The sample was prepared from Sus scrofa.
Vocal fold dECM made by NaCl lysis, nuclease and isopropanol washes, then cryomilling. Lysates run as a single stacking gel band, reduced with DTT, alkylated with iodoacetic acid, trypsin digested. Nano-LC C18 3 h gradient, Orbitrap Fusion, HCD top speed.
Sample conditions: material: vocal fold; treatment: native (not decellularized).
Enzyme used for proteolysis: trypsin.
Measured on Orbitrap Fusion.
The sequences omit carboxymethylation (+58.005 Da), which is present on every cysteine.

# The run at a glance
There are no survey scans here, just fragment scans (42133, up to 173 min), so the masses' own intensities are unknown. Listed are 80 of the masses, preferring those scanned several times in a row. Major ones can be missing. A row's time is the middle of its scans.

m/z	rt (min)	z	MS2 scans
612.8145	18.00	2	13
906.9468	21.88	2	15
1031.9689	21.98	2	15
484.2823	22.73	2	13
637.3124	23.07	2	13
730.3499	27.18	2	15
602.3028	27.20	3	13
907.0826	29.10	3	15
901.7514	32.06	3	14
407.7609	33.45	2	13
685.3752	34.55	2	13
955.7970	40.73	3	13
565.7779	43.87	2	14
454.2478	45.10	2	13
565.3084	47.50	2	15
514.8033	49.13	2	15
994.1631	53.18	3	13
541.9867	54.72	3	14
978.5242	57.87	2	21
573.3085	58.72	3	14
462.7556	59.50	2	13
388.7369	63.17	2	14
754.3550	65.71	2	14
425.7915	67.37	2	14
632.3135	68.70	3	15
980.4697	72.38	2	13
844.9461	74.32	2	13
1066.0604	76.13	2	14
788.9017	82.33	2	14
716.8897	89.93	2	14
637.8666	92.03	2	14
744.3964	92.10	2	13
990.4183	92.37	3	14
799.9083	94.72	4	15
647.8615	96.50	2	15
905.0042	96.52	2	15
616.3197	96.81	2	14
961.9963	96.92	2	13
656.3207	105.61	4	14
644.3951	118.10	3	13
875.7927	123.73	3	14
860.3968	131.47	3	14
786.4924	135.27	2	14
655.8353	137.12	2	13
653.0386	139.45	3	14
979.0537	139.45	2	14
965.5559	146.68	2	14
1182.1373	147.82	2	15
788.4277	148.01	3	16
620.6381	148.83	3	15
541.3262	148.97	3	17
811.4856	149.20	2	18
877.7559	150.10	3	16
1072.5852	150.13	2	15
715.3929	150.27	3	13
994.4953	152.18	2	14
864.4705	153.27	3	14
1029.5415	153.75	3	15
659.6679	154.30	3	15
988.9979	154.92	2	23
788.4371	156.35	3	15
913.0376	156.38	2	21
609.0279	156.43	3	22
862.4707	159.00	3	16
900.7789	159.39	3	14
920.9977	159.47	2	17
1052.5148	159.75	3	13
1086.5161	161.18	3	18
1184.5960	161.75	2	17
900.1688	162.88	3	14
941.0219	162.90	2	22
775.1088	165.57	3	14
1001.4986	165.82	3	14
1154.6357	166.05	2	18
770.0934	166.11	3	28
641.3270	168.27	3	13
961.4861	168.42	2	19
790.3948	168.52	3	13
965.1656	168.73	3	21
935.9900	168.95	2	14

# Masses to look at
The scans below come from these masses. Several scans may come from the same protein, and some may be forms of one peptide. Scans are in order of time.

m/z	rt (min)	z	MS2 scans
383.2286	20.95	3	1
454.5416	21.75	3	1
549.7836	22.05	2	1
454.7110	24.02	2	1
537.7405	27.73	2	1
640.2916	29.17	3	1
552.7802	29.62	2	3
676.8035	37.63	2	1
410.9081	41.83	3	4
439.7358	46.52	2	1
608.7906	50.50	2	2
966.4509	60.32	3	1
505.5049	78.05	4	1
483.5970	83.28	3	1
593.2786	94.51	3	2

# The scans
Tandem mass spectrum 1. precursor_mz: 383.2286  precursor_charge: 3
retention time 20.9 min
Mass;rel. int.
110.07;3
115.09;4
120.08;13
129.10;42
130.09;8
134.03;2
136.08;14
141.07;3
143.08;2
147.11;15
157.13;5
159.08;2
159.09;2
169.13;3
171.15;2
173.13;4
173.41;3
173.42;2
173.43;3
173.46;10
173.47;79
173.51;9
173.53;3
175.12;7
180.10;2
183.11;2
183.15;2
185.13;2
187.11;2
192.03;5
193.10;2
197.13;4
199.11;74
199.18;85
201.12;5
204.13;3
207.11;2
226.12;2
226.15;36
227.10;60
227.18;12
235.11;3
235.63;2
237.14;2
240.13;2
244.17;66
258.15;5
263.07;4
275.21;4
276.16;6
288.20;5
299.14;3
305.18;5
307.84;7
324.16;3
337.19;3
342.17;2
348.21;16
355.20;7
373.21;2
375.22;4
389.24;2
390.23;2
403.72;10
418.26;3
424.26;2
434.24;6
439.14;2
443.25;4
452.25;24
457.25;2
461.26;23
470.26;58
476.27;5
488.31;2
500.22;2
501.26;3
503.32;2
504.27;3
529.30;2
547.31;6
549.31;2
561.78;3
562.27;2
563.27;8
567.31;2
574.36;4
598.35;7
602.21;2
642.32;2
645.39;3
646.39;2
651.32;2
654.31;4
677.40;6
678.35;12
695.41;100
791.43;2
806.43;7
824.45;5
Rank 1: LLPEPKPEPK
Probability correct: 99%
Source protein: a variant or close relative of Titin (A0A480SN35)
Fragment annotation:
- 695.41: y6
- 199.18: a2
- 199.11: internal PE-CO
- 244.17: y2
- 227.10: internal PE
- 470.26: y4
- 129.10: y1-H2O
- 226.15: y2-H2O
- 452.25: y4-H2O
- 461.26: y8++
- 348.21: y6++
- 147.11: y1
- 227.18: b2
- 403.72: y7-H2O++
- 130.09: y1-NH3
- 598.35: y5
- 307.84: y8+++
- 355.20: y3-H2O
- 677.40: y6-H2O
- 824.45: y7
- 324.16: internal PEP
- 235.63: y4++
- 549.31: internal PEPKP
- 187.11: y3++
- 373.21: y3
Likely co-fragmented peptide: TKDGVVEITGK [z=3] - y2 204.13, y3 305.18, y4 418.26, b5 501.26, y5 547.31

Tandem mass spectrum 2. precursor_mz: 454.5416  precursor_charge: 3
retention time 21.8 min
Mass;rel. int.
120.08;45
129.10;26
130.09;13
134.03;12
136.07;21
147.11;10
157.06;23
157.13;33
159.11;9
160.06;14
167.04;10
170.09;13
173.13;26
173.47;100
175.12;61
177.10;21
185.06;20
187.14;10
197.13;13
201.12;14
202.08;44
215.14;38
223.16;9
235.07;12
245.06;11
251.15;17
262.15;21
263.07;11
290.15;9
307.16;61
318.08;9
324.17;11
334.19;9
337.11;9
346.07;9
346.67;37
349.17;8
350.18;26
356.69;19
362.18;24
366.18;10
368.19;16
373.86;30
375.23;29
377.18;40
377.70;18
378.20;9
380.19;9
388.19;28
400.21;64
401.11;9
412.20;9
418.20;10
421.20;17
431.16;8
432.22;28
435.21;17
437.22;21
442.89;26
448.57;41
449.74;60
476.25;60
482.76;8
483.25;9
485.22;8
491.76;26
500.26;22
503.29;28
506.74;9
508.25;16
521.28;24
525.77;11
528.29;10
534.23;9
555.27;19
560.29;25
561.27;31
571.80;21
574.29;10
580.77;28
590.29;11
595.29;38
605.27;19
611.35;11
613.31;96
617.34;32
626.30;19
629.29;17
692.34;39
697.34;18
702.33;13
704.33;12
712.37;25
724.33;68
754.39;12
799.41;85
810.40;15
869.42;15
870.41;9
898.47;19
Rank 1: SNCTVSVHVSDR
Probability correct: 99%
Source protein: Titin (A0A480SN35)
Fragment annotation:
- 613.31: y5
- 799.41: y7
- 400.21: y7++
- 307.16: y5++
- 175.12: y1
- 449.74: y8++
- 476.25: y4
- 202.08: b2
- 377.18: y3
- 580.77: y10++
- 712.37: y6
- 500.26: y9++
- 185.06: b2-NH3
- 898.47: y8
- 356.69: y6++
- 629.29: y11-NH3++
- 324.17: internal SVH
- 346.07: b3-NH3
- 290.15: y2
Likely co-fragmented peptide: ELHLDHNQISR [z=3] - y2 262.15, y3 375.23, b3 380.19, y4 503.29, y5 617.34, y6 754.39, y7 869.42

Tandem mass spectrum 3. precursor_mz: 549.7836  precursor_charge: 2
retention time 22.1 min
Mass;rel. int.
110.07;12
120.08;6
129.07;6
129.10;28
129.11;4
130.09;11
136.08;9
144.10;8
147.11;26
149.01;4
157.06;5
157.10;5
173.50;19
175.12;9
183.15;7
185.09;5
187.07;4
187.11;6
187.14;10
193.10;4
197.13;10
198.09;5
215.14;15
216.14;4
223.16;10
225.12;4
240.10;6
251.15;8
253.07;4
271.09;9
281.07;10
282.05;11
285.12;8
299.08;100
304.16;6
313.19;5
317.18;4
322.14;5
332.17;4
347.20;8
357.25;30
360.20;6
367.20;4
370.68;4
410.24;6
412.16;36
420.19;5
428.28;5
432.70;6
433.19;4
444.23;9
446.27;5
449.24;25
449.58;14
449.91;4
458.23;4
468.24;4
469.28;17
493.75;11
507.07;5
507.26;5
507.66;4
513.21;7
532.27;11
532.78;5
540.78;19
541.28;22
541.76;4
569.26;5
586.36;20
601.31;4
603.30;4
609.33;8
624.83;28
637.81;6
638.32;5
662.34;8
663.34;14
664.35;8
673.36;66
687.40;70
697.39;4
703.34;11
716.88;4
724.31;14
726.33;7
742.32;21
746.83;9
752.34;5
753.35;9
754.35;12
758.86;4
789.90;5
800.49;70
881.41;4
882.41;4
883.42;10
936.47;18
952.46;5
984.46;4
Rank 1: CHITGTAPIK
Probability correct: 99%
Source protein: Titin (A0A480SN35)
Fragment annotation:
- 299.08: b2
- 687.40: y7
- 800.49: y8
- 412.16: b3
- 357.25: y3
- 129.10: y1-H2O
- 147.11: y1
- 541.28: parent-H2O++ 13C
- 742.32: b7
- 586.36: y6
- 540.78: parent-H2O++
- 469.28: y9++
- 215.14: internal IT
- 724.31: b7-H2O
- 110.07: imm(H)
- 130.09: y1-NH3
- 223.16: internal HI-CO
- 197.13: internal IT-H2O
- 187.14: internal IT-CO
- 281.07: b2-H2O
- 271.09: a2
- 251.15: internal HI
- 513.21: b4
- 420.19: b8++
- 952.46: b9
- 216.14: internal IT 13C

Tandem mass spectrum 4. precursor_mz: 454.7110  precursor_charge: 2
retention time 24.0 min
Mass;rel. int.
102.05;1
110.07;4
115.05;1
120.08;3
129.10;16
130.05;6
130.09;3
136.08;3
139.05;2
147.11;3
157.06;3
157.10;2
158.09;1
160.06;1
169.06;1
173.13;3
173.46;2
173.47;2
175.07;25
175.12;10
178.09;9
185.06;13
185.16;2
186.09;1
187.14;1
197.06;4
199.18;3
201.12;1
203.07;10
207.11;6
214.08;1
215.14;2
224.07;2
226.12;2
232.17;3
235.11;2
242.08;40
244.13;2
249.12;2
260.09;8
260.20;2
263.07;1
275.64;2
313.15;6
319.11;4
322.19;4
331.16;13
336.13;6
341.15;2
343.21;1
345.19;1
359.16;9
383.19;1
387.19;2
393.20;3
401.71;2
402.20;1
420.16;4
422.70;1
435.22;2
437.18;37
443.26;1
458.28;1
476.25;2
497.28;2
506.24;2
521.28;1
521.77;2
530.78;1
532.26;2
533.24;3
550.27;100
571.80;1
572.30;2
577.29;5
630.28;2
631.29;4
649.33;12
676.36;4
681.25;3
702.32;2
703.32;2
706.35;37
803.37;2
Rank 1: DSGVITCR
Probability correct: 99%
Source protein: a variant or close relative of Titin (A0A480SN35)
Fragment annotation:
- 550.27: y4
- 242.08: b3-H2O
- 706.35: y6
- 437.18: y3
- 175.07: a2
- 129.10: internal GV-CO
- 185.06: b2-H2O
- 331.16: a4
- 649.33: y5
- 203.07: b2
- 175.12: y1
- 359.16: b4
- 260.09: b3
- 336.13: y2
- 319.11: y2-NH3
- 420.16: y3-NH3
- 533.24: y4-NH3
- 532.26: y4-H2O
- 275.64: y4++
- 341.15: b4-H2O
- 244.13: internal SGV
- 157.10: internal GV
- 215.14: internal IT
- 226.12: internal SGV-H2O
- 187.14: internal IT-CO
- 158.09: y1-NH3
- 263.07: internal TC

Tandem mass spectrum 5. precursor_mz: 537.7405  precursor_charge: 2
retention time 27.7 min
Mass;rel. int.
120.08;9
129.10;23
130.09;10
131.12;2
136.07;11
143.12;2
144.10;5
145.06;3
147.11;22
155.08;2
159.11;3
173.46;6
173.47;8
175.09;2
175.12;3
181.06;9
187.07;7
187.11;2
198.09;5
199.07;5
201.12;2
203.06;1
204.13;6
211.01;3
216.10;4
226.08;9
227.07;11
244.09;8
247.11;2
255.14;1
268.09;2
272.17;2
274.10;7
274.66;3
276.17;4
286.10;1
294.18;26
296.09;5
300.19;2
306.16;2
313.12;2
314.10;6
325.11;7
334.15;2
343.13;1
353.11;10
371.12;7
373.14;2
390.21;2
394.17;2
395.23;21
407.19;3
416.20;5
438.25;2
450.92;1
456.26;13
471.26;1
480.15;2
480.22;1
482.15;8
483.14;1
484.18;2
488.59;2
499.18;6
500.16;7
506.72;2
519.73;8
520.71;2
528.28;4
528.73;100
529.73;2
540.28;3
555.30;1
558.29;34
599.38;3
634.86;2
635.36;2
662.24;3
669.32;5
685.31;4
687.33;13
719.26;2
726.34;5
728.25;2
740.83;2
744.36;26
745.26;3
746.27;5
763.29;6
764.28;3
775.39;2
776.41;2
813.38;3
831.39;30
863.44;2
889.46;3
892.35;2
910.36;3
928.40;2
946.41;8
Rank 1: QDSGEYTFK
Probability correct: 99%
Source protein: Titin (A0A480SN35)
Fragment annotation:
- 528.73: parent-H2O++
- 558.29: y4
- 831.39: y7
- 294.18: y2
- 744.36: y6
- 129.10: y1-H2O
- 147.11: y1
- 395.23: y3
- 687.33: y5
- 136.07: imm(Y)
- 227.07: b2-NH3
- 130.09: y1-NH3
- 120.08: imm(F)
- 226.08: b2-H2O
- 946.41: y8
- 244.09: b2
- 187.07: internal GE
- 500.16: b5-NH3
- 274.10: internal SGE
- 371.12: b4-NH3
- 763.29: b7-H2O
- 314.10: b3-NH3
- 499.18: b5-H2O
- 416.20: y7++
- 726.34: y6-H2O
- 669.32: y5-H2O
- 216.10: a2
- 276.17: y2-H2O
- 540.28: y4-H2O
- 145.06: internal SG
- 662.24: b6-H2O
- 813.38: y7-H2O
- 407.19: y7-H2O++
- 910.36: b8-H2O
- 313.12: b3-H2O
- 928.40: y8-H2O
- 203.06: internal DS

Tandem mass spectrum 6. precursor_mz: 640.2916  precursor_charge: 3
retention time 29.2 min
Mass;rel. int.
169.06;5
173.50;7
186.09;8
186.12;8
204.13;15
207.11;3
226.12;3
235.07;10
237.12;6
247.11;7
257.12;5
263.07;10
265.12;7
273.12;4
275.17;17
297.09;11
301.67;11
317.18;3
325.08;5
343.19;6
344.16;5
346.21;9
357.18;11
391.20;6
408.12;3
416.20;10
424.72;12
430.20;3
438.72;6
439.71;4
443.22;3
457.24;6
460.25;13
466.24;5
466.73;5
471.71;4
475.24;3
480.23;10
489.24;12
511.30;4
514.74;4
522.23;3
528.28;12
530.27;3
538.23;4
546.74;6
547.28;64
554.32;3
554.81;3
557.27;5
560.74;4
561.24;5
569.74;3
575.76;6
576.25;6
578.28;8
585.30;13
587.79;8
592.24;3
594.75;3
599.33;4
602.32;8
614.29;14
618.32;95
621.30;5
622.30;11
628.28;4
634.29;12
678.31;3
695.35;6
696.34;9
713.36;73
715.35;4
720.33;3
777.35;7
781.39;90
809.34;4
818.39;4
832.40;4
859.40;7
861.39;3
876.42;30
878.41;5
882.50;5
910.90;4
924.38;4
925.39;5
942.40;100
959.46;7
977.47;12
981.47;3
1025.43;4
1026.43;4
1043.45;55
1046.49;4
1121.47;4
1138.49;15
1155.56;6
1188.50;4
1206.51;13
Rank 1: VGKGDAGQYTCYASNAAGK
Probability correct: 99%
Source protein: Titin (A0A480SN35)
Fragment annotation:
- 942.40: y9
- 618.32: y7
- 781.39: y8
- 713.36: b8
- 547.28: y6
- 1043.45: y10
- 876.42: b9
- 275.17: y3
- 204.13: y2
- 1138.49: b11
- 460.25: y5
- 585.30: b7
- 1206.51: y11
- 634.29: parent-H2O+++
- 977.47: b10
- 489.24: b10++
- 528.28: b6
- 297.09: internal CY-CO
- 357.18: b8++
- 480.23: b10-H2O++
- 235.07: internal TC-CO
- 263.07: internal TC
- 696.34: b8-NH3
- 346.21: y4
- 186.12: y2-H2O
- 186.09: internal GQ
- 959.46: b10-H2O
- 247.11: internal YT-H2O
- 859.40: b9-NH3
- 265.12: internal YT
- 457.24: b5
- 237.12: internal YT-CO
- 391.20: y8++
- 695.35: b8-H2O
- 438.72: b9++
- 561.24: b11-H2O++ 13C
- 325.08: internal CY
- 257.12: internal AGQ
- 925.39: y9-H2O 13C
- 344.16: internal ASNA
- 273.12: internal ASN
- 924.38: y9-H2O
- 560.74: b11-H2O++
- 1026.43: y10-H2O 13C
- 1188.50: y11-H2O
- 1121.47: b11-NH3
- 1025.43: y10-H2O
- 594.75: y11-H2O++
- 522.23: y10++
- 430.20: b9-NH3++
- 443.22: y5-NH3

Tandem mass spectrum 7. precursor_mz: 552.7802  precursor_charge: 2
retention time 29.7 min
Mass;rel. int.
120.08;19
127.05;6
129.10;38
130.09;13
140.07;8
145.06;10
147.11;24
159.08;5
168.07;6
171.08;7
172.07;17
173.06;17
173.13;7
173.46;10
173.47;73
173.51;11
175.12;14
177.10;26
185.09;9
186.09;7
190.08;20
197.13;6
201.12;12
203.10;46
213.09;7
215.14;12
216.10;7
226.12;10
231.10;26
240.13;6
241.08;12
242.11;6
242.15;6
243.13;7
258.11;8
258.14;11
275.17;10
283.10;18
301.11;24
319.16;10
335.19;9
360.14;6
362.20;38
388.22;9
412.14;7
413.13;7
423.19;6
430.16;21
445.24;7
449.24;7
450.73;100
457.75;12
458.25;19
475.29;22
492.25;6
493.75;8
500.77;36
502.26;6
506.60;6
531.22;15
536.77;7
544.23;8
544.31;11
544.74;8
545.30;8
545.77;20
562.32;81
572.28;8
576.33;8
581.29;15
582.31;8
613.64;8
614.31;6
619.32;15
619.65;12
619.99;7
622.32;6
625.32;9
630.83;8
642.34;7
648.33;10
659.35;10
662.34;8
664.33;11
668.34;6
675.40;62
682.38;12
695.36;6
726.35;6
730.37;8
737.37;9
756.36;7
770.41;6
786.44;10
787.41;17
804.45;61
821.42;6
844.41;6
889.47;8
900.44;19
Rank 1: DGQELSLSQK
Probability correct: 99%
Source protein: Titin (A0A480SN35)
Fragment annotation:
- 562.32: y5
- 675.40: y6
- 804.45: y7
- 362.20: y3
- 129.10: y1-H2O
- 147.11: y1
- 301.11: b3
- 475.29: y4
- 430.16: b4
- 283.10: b3-H2O
- 173.06: b2
- 130.09: y1-NH3
- 457.75: y8-H2O++
- 258.14: y2-NH3
- 544.31: y5-H2O
- 275.17: y2
- 145.06: a2
- 786.44: y7-H2O
- 413.13: b4-NH3
- 412.14: b4-H2O

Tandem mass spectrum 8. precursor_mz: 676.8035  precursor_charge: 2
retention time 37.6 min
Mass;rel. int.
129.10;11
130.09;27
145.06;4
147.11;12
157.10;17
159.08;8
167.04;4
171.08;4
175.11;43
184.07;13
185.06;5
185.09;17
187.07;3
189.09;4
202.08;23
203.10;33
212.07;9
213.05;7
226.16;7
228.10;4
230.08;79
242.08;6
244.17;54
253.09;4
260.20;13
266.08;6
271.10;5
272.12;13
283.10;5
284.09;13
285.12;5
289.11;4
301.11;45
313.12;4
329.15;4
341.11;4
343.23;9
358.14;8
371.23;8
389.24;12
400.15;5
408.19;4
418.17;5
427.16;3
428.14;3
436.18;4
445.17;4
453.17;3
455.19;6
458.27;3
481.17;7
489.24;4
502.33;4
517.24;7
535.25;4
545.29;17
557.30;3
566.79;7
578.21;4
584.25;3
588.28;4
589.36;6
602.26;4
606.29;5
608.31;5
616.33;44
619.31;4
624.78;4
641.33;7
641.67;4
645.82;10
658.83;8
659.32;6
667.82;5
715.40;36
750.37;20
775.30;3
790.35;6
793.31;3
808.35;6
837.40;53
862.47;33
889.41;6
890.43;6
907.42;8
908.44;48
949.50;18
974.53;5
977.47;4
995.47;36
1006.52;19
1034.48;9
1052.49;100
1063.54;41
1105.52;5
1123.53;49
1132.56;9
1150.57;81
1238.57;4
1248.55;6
Rank 1: NDAGSASCSIELK
Probability correct: 99%
Source protein: Titin (A0A480SN35)
Fragment annotation:
- 1052.49: y10
- 230.08: b2
- 837.40: y7
- 1123.53: y11
- 908.44: y8
- 301.11: b3
- 995.47: y9
- 130.09: y1-NH3
- 202.08: a2
- 750.37: y6
- 284.09: b3-NH3
- 260.20: y2
- 389.24: y3
- 147.11: y1
- 129.10: y1-H2O
- 1034.48: y10-H2O
- 212.07: b2-H2O
- 159.08: internal SA
- 358.14: b4
- 371.23: y3-H2O
- 213.05: b2-NH3
- 589.36: y5
- 890.43: y8-H2O
- 283.10: b3-H2O
- 1105.52: y11-H2O
- 502.33: y4
- 341.11: b4-NH3
- 445.17: b5
- 489.24: y9-H2O++
- 1238.57: y12
- 145.06: internal GS
- 427.16: b5-H2O
- 187.07: internal DA
- 428.14: b5-NH3

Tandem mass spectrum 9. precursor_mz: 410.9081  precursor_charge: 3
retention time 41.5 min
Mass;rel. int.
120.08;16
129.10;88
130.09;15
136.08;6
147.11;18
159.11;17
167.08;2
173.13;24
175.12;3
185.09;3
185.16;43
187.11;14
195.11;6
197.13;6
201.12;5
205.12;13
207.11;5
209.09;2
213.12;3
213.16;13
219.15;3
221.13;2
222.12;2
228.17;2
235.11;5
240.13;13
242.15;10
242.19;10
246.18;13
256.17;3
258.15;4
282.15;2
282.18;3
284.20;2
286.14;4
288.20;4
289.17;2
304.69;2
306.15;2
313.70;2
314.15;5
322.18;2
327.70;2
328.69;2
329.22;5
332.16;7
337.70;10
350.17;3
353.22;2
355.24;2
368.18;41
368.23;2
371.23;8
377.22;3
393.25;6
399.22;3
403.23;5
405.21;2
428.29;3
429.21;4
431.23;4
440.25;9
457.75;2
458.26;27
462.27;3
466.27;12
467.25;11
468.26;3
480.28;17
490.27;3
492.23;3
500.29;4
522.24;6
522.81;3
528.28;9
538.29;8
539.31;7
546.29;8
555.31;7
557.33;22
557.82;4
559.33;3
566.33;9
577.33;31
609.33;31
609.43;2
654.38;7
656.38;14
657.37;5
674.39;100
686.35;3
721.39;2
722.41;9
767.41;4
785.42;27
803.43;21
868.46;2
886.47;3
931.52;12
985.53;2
Rank 1: VSLKEPPSFVK
Probability correct: 99%
Source protein: Titin (A0A480SN35)
Fragment annotation:
- 674.39: y6
- 129.10: y1-H2O
- 577.33: y5
- 785.42: y7-H2O
- 458.26: internal SLKE
- 173.13: internal SL-CO
- 557.33: b5
- 803.43: y7
- 147.11: y1
- 480.28: y4
- 159.11: a2
- 120.08: imm(F)
- 130.09: y1-NH3
- 187.11: b2
- 656.38: y6-H2O
- 246.18: y2
- 240.13: internal KE-H2O
- 466.27: y8++
- 931.52: y8
- 337.70: y6++
- 242.19: internal LK
- 528.28: internal PPSFV
- 566.33: y10++
- 371.23: internal LKE
- 332.16: internal PSF
- 654.38: b6
- 197.13: y3++
- 393.25: y3
- 195.11: internal PP
- 314.15: internal PSF-H2O
- 207.11: internal SF-CO
- 201.12: internal SL
- 235.11: internal SF
- 329.22: internal SLK
- 258.15: internal KE
- 429.21: internal PPSF
- 431.23: internal PSFV
- 428.29: b4
- 559.33: y5-H2O
- 282.18: b3-H2O
- 462.27: y4-H2O
- 185.09: internal PS
- 522.81: y9++
- 353.22: internal LKE-H2O
- 327.70: b6++
- 228.17: y2-H2O
- 457.75: y8-NH3++
- 289.17: y5++
- 328.69: y6-H2O++
- 167.08: internal PS-H2O
- 985.53: b9

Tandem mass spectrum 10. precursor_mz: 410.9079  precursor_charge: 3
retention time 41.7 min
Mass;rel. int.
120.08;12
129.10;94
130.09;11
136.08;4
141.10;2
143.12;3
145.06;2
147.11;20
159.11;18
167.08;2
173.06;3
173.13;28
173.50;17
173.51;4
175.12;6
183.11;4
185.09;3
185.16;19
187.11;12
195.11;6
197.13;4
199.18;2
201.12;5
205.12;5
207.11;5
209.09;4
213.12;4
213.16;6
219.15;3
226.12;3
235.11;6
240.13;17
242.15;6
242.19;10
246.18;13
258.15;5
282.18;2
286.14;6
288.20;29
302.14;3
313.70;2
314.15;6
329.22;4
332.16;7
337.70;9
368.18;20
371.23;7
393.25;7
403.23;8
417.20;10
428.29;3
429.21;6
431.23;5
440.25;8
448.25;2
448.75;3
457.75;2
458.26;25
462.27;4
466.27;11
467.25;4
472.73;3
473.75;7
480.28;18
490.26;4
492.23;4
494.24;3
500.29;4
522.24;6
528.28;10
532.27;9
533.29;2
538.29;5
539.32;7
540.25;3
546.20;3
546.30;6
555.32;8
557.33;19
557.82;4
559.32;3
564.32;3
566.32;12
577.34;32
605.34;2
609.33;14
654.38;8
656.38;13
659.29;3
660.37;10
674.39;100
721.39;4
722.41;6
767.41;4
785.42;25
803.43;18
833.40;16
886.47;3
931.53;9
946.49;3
The same precursor as scan 9 and at about the same time. Shared peaks include that scan's y4, y5, y6, y6++, y7, y8, y8++ and y10++.
Rank 1: VSLKEPPSFVK
Probability correct: 99%
Source protein: Titin (A0A480SN35)
Fragment annotation:
- 674.39: y6
- 129.10: y1-H2O
- 577.34: y5
- 173.13: internal SL-CO
- 458.26: internal SLKE
- 785.42: y7-H2O
- 147.11: y1
- 557.33: b5
- 480.28: y4
- 803.43: y7
- 159.11: a2
- 240.13: internal KE-H2O
- 246.18: y2
- 656.38: y6-H2O
- 120.08: imm(F)
- 187.11: b2
- 566.32: y10++
- 130.09: y1-NH3
- 466.27: y8++
- 528.28: internal PPSFV
- 242.19: internal LK
- 931.53: y8
- 337.70: y6++
- 654.38: b6
- 539.32: b5-H2O
- 332.16: internal PSF
- 393.25: y3
- 371.23: internal LKE
- 235.11: internal SF
- 429.21: internal PPSF
- 195.11: internal PP
- 314.15: internal PSF-H2O
- 431.23: internal PSFV
- 207.11: internal SF-CO
- 201.12: internal SL
- 258.15: internal KE
- 329.22: internal SLK
- 197.13: y3++
- 183.11: internal SL-H2O
- 462.27: y4-H2O
- 559.32: y5-H2O
- 428.29: b4
- 185.09: internal PS
- 282.18: b3-H2O
- 167.08: internal PS-H2O
- 457.75: y8-NH3++

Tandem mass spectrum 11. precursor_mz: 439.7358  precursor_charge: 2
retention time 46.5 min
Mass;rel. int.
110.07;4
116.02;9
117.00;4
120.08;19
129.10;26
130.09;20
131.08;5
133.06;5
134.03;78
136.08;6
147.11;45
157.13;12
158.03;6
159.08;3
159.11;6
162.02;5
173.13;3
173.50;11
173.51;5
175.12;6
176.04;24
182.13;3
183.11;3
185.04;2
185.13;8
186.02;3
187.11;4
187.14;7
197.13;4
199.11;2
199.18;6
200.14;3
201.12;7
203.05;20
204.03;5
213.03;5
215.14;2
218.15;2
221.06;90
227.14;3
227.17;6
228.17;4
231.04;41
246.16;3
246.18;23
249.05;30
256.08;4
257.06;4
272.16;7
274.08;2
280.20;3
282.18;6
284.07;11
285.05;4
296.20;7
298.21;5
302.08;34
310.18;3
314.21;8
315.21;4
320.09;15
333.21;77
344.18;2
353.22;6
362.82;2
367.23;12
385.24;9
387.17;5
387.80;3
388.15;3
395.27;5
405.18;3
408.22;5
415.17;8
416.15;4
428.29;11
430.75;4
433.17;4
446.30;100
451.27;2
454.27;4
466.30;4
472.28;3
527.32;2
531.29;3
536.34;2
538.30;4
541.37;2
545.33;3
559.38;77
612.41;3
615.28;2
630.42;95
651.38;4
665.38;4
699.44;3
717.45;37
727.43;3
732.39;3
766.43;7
Rank 1: CSALLSVK
Probability correct: 99%
Source protein: Titin (A0A480SN35)
Fragment annotation:
- 446.30: y4
- 630.42: y6
- 221.06: a2
- 134.03: a1
- 333.21: y3
- 559.38: y5
- 147.11: y1
- 231.04: b2-H2O
- 717.45: y7
- 302.08: b3-H2O
- 249.05: b2
- 129.10: y1-H2O
- 246.18: y2
- 130.09: y1-NH3
- 320.09: b3
- 157.13: internal AL-CO
- 428.29: y4-H2O
- 385.24: internal SALL
- 314.21: internal LLS
- 185.13: internal AL
- 415.17: b4-H2O
- 201.12: internal LS
- 272.16: internal SAL
- 296.20: internal LLS-H2O
- 227.17: internal LL
- 199.18: internal LL-CO
- 159.11: internal SV-CO
- 298.21: internal ALL
- 131.08: internal SA-CO
- 433.17: b4
- 187.11: internal SV
- 228.17: y2-H2O
- 315.21: y3-H2O
- 159.08: internal SA
- 612.41: y6-H2O
- 280.20: y5++
- 699.44: y7-H2O
- 183.11: internal LS-H2O
- 173.13: internal LS-CO
- 405.18: a4
- 541.37: y5-H2O
- 215.14: y4-NH3++
- 615.28: b6-H2O

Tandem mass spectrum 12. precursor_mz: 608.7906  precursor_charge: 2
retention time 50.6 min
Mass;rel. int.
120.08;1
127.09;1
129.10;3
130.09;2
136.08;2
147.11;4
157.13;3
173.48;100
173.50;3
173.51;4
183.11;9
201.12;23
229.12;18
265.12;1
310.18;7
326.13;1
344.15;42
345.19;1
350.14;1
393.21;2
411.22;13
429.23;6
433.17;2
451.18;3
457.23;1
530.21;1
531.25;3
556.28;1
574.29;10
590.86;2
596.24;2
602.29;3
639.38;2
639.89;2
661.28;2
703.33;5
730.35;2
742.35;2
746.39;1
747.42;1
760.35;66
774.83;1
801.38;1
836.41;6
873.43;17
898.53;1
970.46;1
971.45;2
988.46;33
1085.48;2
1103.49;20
Rank 1: LDDIGEYTYK
Probability correct: 99%
Source protein: a variant or close relative of Titin (A0A480SN35)
Fragment annotation:
- 760.35: y6
- 344.15: b3
- 988.46: y8
- 201.12: a2
- 1103.49: y9
- 229.12: b2
- 873.43: y7
- 411.22: y3
- 574.29: y4
- 310.18: y2
- 429.23: a4
- 703.33: y5
- 147.11: y1
- 129.10: y1-H2O
- 451.18: internal GEYT
- 130.09: y1-NH3
- 136.08: imm(Y)
- 742.35: y6-H2O
- 1085.48: y9-H2O
- 393.21: y3-H2O
- 556.28: y4-H2O
- 350.14: internal GEY
- 326.13: b3-H2O
- 265.12: internal YT
- 970.46: y8-H2O
- 457.23: b4

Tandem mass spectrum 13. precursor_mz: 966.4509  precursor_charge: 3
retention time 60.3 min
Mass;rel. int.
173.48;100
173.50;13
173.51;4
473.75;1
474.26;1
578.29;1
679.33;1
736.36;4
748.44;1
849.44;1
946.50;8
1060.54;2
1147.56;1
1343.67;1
Rank 1: ILQTDLSHSGQYSCSASNPLGTASSSAR via the M+1 peak
Probability correct: 90%
Source protein: Titin (A0A480SN35)
Fragment annotation:
- 946.50: y10
- 736.36: y8
- 1060.54: y11
- 473.75: y10++
- 1147.56: y12
- 849.44: y9
- 1343.67: b12
- 679.33: y7
- 578.29: y6

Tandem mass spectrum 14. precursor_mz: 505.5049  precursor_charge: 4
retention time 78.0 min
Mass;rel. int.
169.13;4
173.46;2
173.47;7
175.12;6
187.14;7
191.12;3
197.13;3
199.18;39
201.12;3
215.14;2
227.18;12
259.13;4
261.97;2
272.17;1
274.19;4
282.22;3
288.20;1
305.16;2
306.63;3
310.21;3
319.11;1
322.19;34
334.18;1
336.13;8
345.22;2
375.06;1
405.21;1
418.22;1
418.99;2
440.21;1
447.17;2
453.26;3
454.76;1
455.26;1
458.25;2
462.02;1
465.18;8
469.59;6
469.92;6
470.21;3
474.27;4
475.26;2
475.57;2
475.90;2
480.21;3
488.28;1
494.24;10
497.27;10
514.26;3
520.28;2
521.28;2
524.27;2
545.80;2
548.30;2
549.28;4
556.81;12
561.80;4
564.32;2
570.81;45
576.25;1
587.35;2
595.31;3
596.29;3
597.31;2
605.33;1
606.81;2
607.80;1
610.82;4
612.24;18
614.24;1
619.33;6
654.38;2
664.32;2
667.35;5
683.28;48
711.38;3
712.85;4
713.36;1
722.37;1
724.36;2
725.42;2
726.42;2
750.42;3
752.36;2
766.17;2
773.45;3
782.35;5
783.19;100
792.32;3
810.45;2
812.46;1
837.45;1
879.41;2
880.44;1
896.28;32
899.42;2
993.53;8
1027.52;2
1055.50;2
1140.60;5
Rank 1: LKDVHETLGFPVAFECR
Probability correct: 99%
Source protein: Titin (A0A480SN35)
Fragment annotation:
- 683.28: y5
- 570.81: b10++
- 612.24: y4
- 497.27: b9++
- 465.18: y3
- 993.53: b9
- 336.13: y2
- 469.92: b13+++
- 619.33: b11++
- 175.12: y1
- 782.35: y6
- 1140.60: b10
- 610.82: b11-NH3++
- 561.80: b10-H2O++
- 306.63: y4++
- 447.17: y3-H2O
- 879.41: y7
- 319.11: y2-NH3
- 440.21: y7++

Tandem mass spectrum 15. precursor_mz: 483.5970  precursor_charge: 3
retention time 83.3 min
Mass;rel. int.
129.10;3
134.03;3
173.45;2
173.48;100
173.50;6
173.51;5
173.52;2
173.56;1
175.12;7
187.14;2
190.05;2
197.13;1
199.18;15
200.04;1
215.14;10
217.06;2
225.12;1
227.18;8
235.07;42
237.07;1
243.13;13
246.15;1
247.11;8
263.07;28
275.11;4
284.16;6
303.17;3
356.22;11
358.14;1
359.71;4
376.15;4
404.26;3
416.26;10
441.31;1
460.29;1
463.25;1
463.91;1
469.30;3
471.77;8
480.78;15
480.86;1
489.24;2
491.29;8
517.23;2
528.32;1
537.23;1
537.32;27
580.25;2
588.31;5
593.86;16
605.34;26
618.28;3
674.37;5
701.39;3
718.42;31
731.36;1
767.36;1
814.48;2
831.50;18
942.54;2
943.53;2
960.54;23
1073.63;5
Rank 1: TCILEILNSTKR
Probability correct: 99%
Source protein: Titin (A0A480SN35)
Fragment annotation:
- 235.07: a2
- 718.42: y6
- 263.07: b2
- 537.32: y9++
- 605.34: y5
- 960.54: y8
- 831.50: y7
- 593.86: y10++
- 199.18: internal IL-CO
- 480.78: y8++
- 243.13: internal LE
- 356.22: internal ILE
- 215.14: internal LE-CO
- 416.26: y7++
- 227.18: internal IL
- 491.29: y4
- 471.77: y8-H2O++
- 247.11: internal CI-CO
- 175.12: y1
- 1073.63: y9
- 674.37: y11++
- 588.31: y5-NH3
- 376.15: b3
- 359.71: y6++
- 275.11: internal CI
- 701.39: y6-NH3
- 469.30: internal ILEI
- 618.28: b5
- 404.26: y3
- 303.17: y5++
- 814.48: y7-NH3
- 943.53: y8-NH3
- 517.23: internal CILE
- 942.54: y8-H2O
- 489.24: b4
- 246.15: y4++
- 225.12: internal LE-H2O
- 528.32: y9-H2O++
- 358.14: b3-H2O
- 731.36: b6

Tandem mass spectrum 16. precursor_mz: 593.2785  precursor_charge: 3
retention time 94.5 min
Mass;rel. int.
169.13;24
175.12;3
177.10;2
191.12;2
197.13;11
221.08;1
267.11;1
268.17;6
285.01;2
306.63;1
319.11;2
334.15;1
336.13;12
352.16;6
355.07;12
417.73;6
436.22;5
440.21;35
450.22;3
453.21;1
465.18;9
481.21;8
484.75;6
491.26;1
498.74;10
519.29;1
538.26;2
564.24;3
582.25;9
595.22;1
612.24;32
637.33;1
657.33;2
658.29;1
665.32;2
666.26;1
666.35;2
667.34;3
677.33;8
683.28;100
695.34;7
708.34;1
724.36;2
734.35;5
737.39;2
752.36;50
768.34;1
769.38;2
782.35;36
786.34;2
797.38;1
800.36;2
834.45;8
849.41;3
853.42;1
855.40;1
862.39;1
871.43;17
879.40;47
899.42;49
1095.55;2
Relative to scan 14, this peptide measures about 241.18 Da lighter. The peaks in common include that scan's y2, y3, y4, y4++, y5, y6, y7 and y7++. Moved by the same mass, divided by the ion's charge: scan 14's b9 to 752.36 (b7 here), b10 to 899.42 (b8 here), b10++ to 450.22 (b8++ here), b11++ to 498.74 (b9++ here).
Rank 1: DVHETLGFPVAFECR
Probability correct: 99%
Source protein: Titin (A0A480SN35)
Fragment annotation:
- 683.28: y5
- 752.36: b7
- 899.42: b8
- 879.40: y7
- 782.35: y6
- 440.21: y7++
- 612.24: y4
- 169.13: internal PV-CO
- 871.43: a8
- 336.13: y2
- 197.13: internal PV
- 498.74: b9++
- 465.18: y3
- 582.25: b5
- 677.33: b6-H2O
- 481.21: b4
- 695.34: b6
- 352.16: b3
- 268.17: internal PVA
- 734.35: b7-H2O
- 564.24: b5-H2O
- 667.34: a6
- 450.22: b8++
- 175.12: y1
- 319.11: y2-NH3
- 724.36: a7
- 1095.55: b10
- 657.33: b12++
- 267.11: internal HE
- 666.26: y5-NH3
- 334.15: b3-H2O
- 453.21: a4
- 306.63: y4++
- 595.22: y4-NH3

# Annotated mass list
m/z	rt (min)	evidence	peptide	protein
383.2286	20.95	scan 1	LLPEPKPEPK	a variant or close relative of Titin (A0A480SN35)
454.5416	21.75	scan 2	SNCTVSVHVSDR	Titin (A0A480SN35)
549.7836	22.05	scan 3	CHITGTAPIK	Titin (A0A480SN35)
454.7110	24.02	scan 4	DSGVITCR	a variant or close relative of Titin (A0A480SN35)
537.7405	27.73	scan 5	QDSGEYTFK	Titin (A0A480SN35)
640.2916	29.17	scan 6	VGKGDAGQYTCYASNAAGK	Titin (A0A480SN35)
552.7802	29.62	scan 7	DGQELSLSQK	Titin (A0A480SN35)
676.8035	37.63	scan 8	NDAGSASCSIELK	Titin (A0A480SN35)
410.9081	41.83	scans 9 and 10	VSLKEPPSFVK	Titin (A0A480SN35)
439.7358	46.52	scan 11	CSALLSVK	Titin (A0A480SN35)
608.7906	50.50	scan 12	LDDIGEYTYK	a variant or close relative of Titin (A0A480SN35)
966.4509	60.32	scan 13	ILQTDLSHSGQYSCSASNPLGTASSSAR via the M+1 peak	Titin (A0A480SN35)
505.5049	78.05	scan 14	LKDVHETLGFPVAFECR	Titin (A0A480SN35)
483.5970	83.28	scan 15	TCILEILNSTKR	Titin (A0A480SN35)
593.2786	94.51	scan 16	DVHETLGFPVAFECR	Titin (A0A480SN35)

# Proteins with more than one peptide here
- Scans 1, 2, 3, 4, 5, 6, 7, 8, 9, 10, 11, 12, 13, 14, 15 and 16: 15 peptides of Titin (A0A480SN35) or of its close relatives.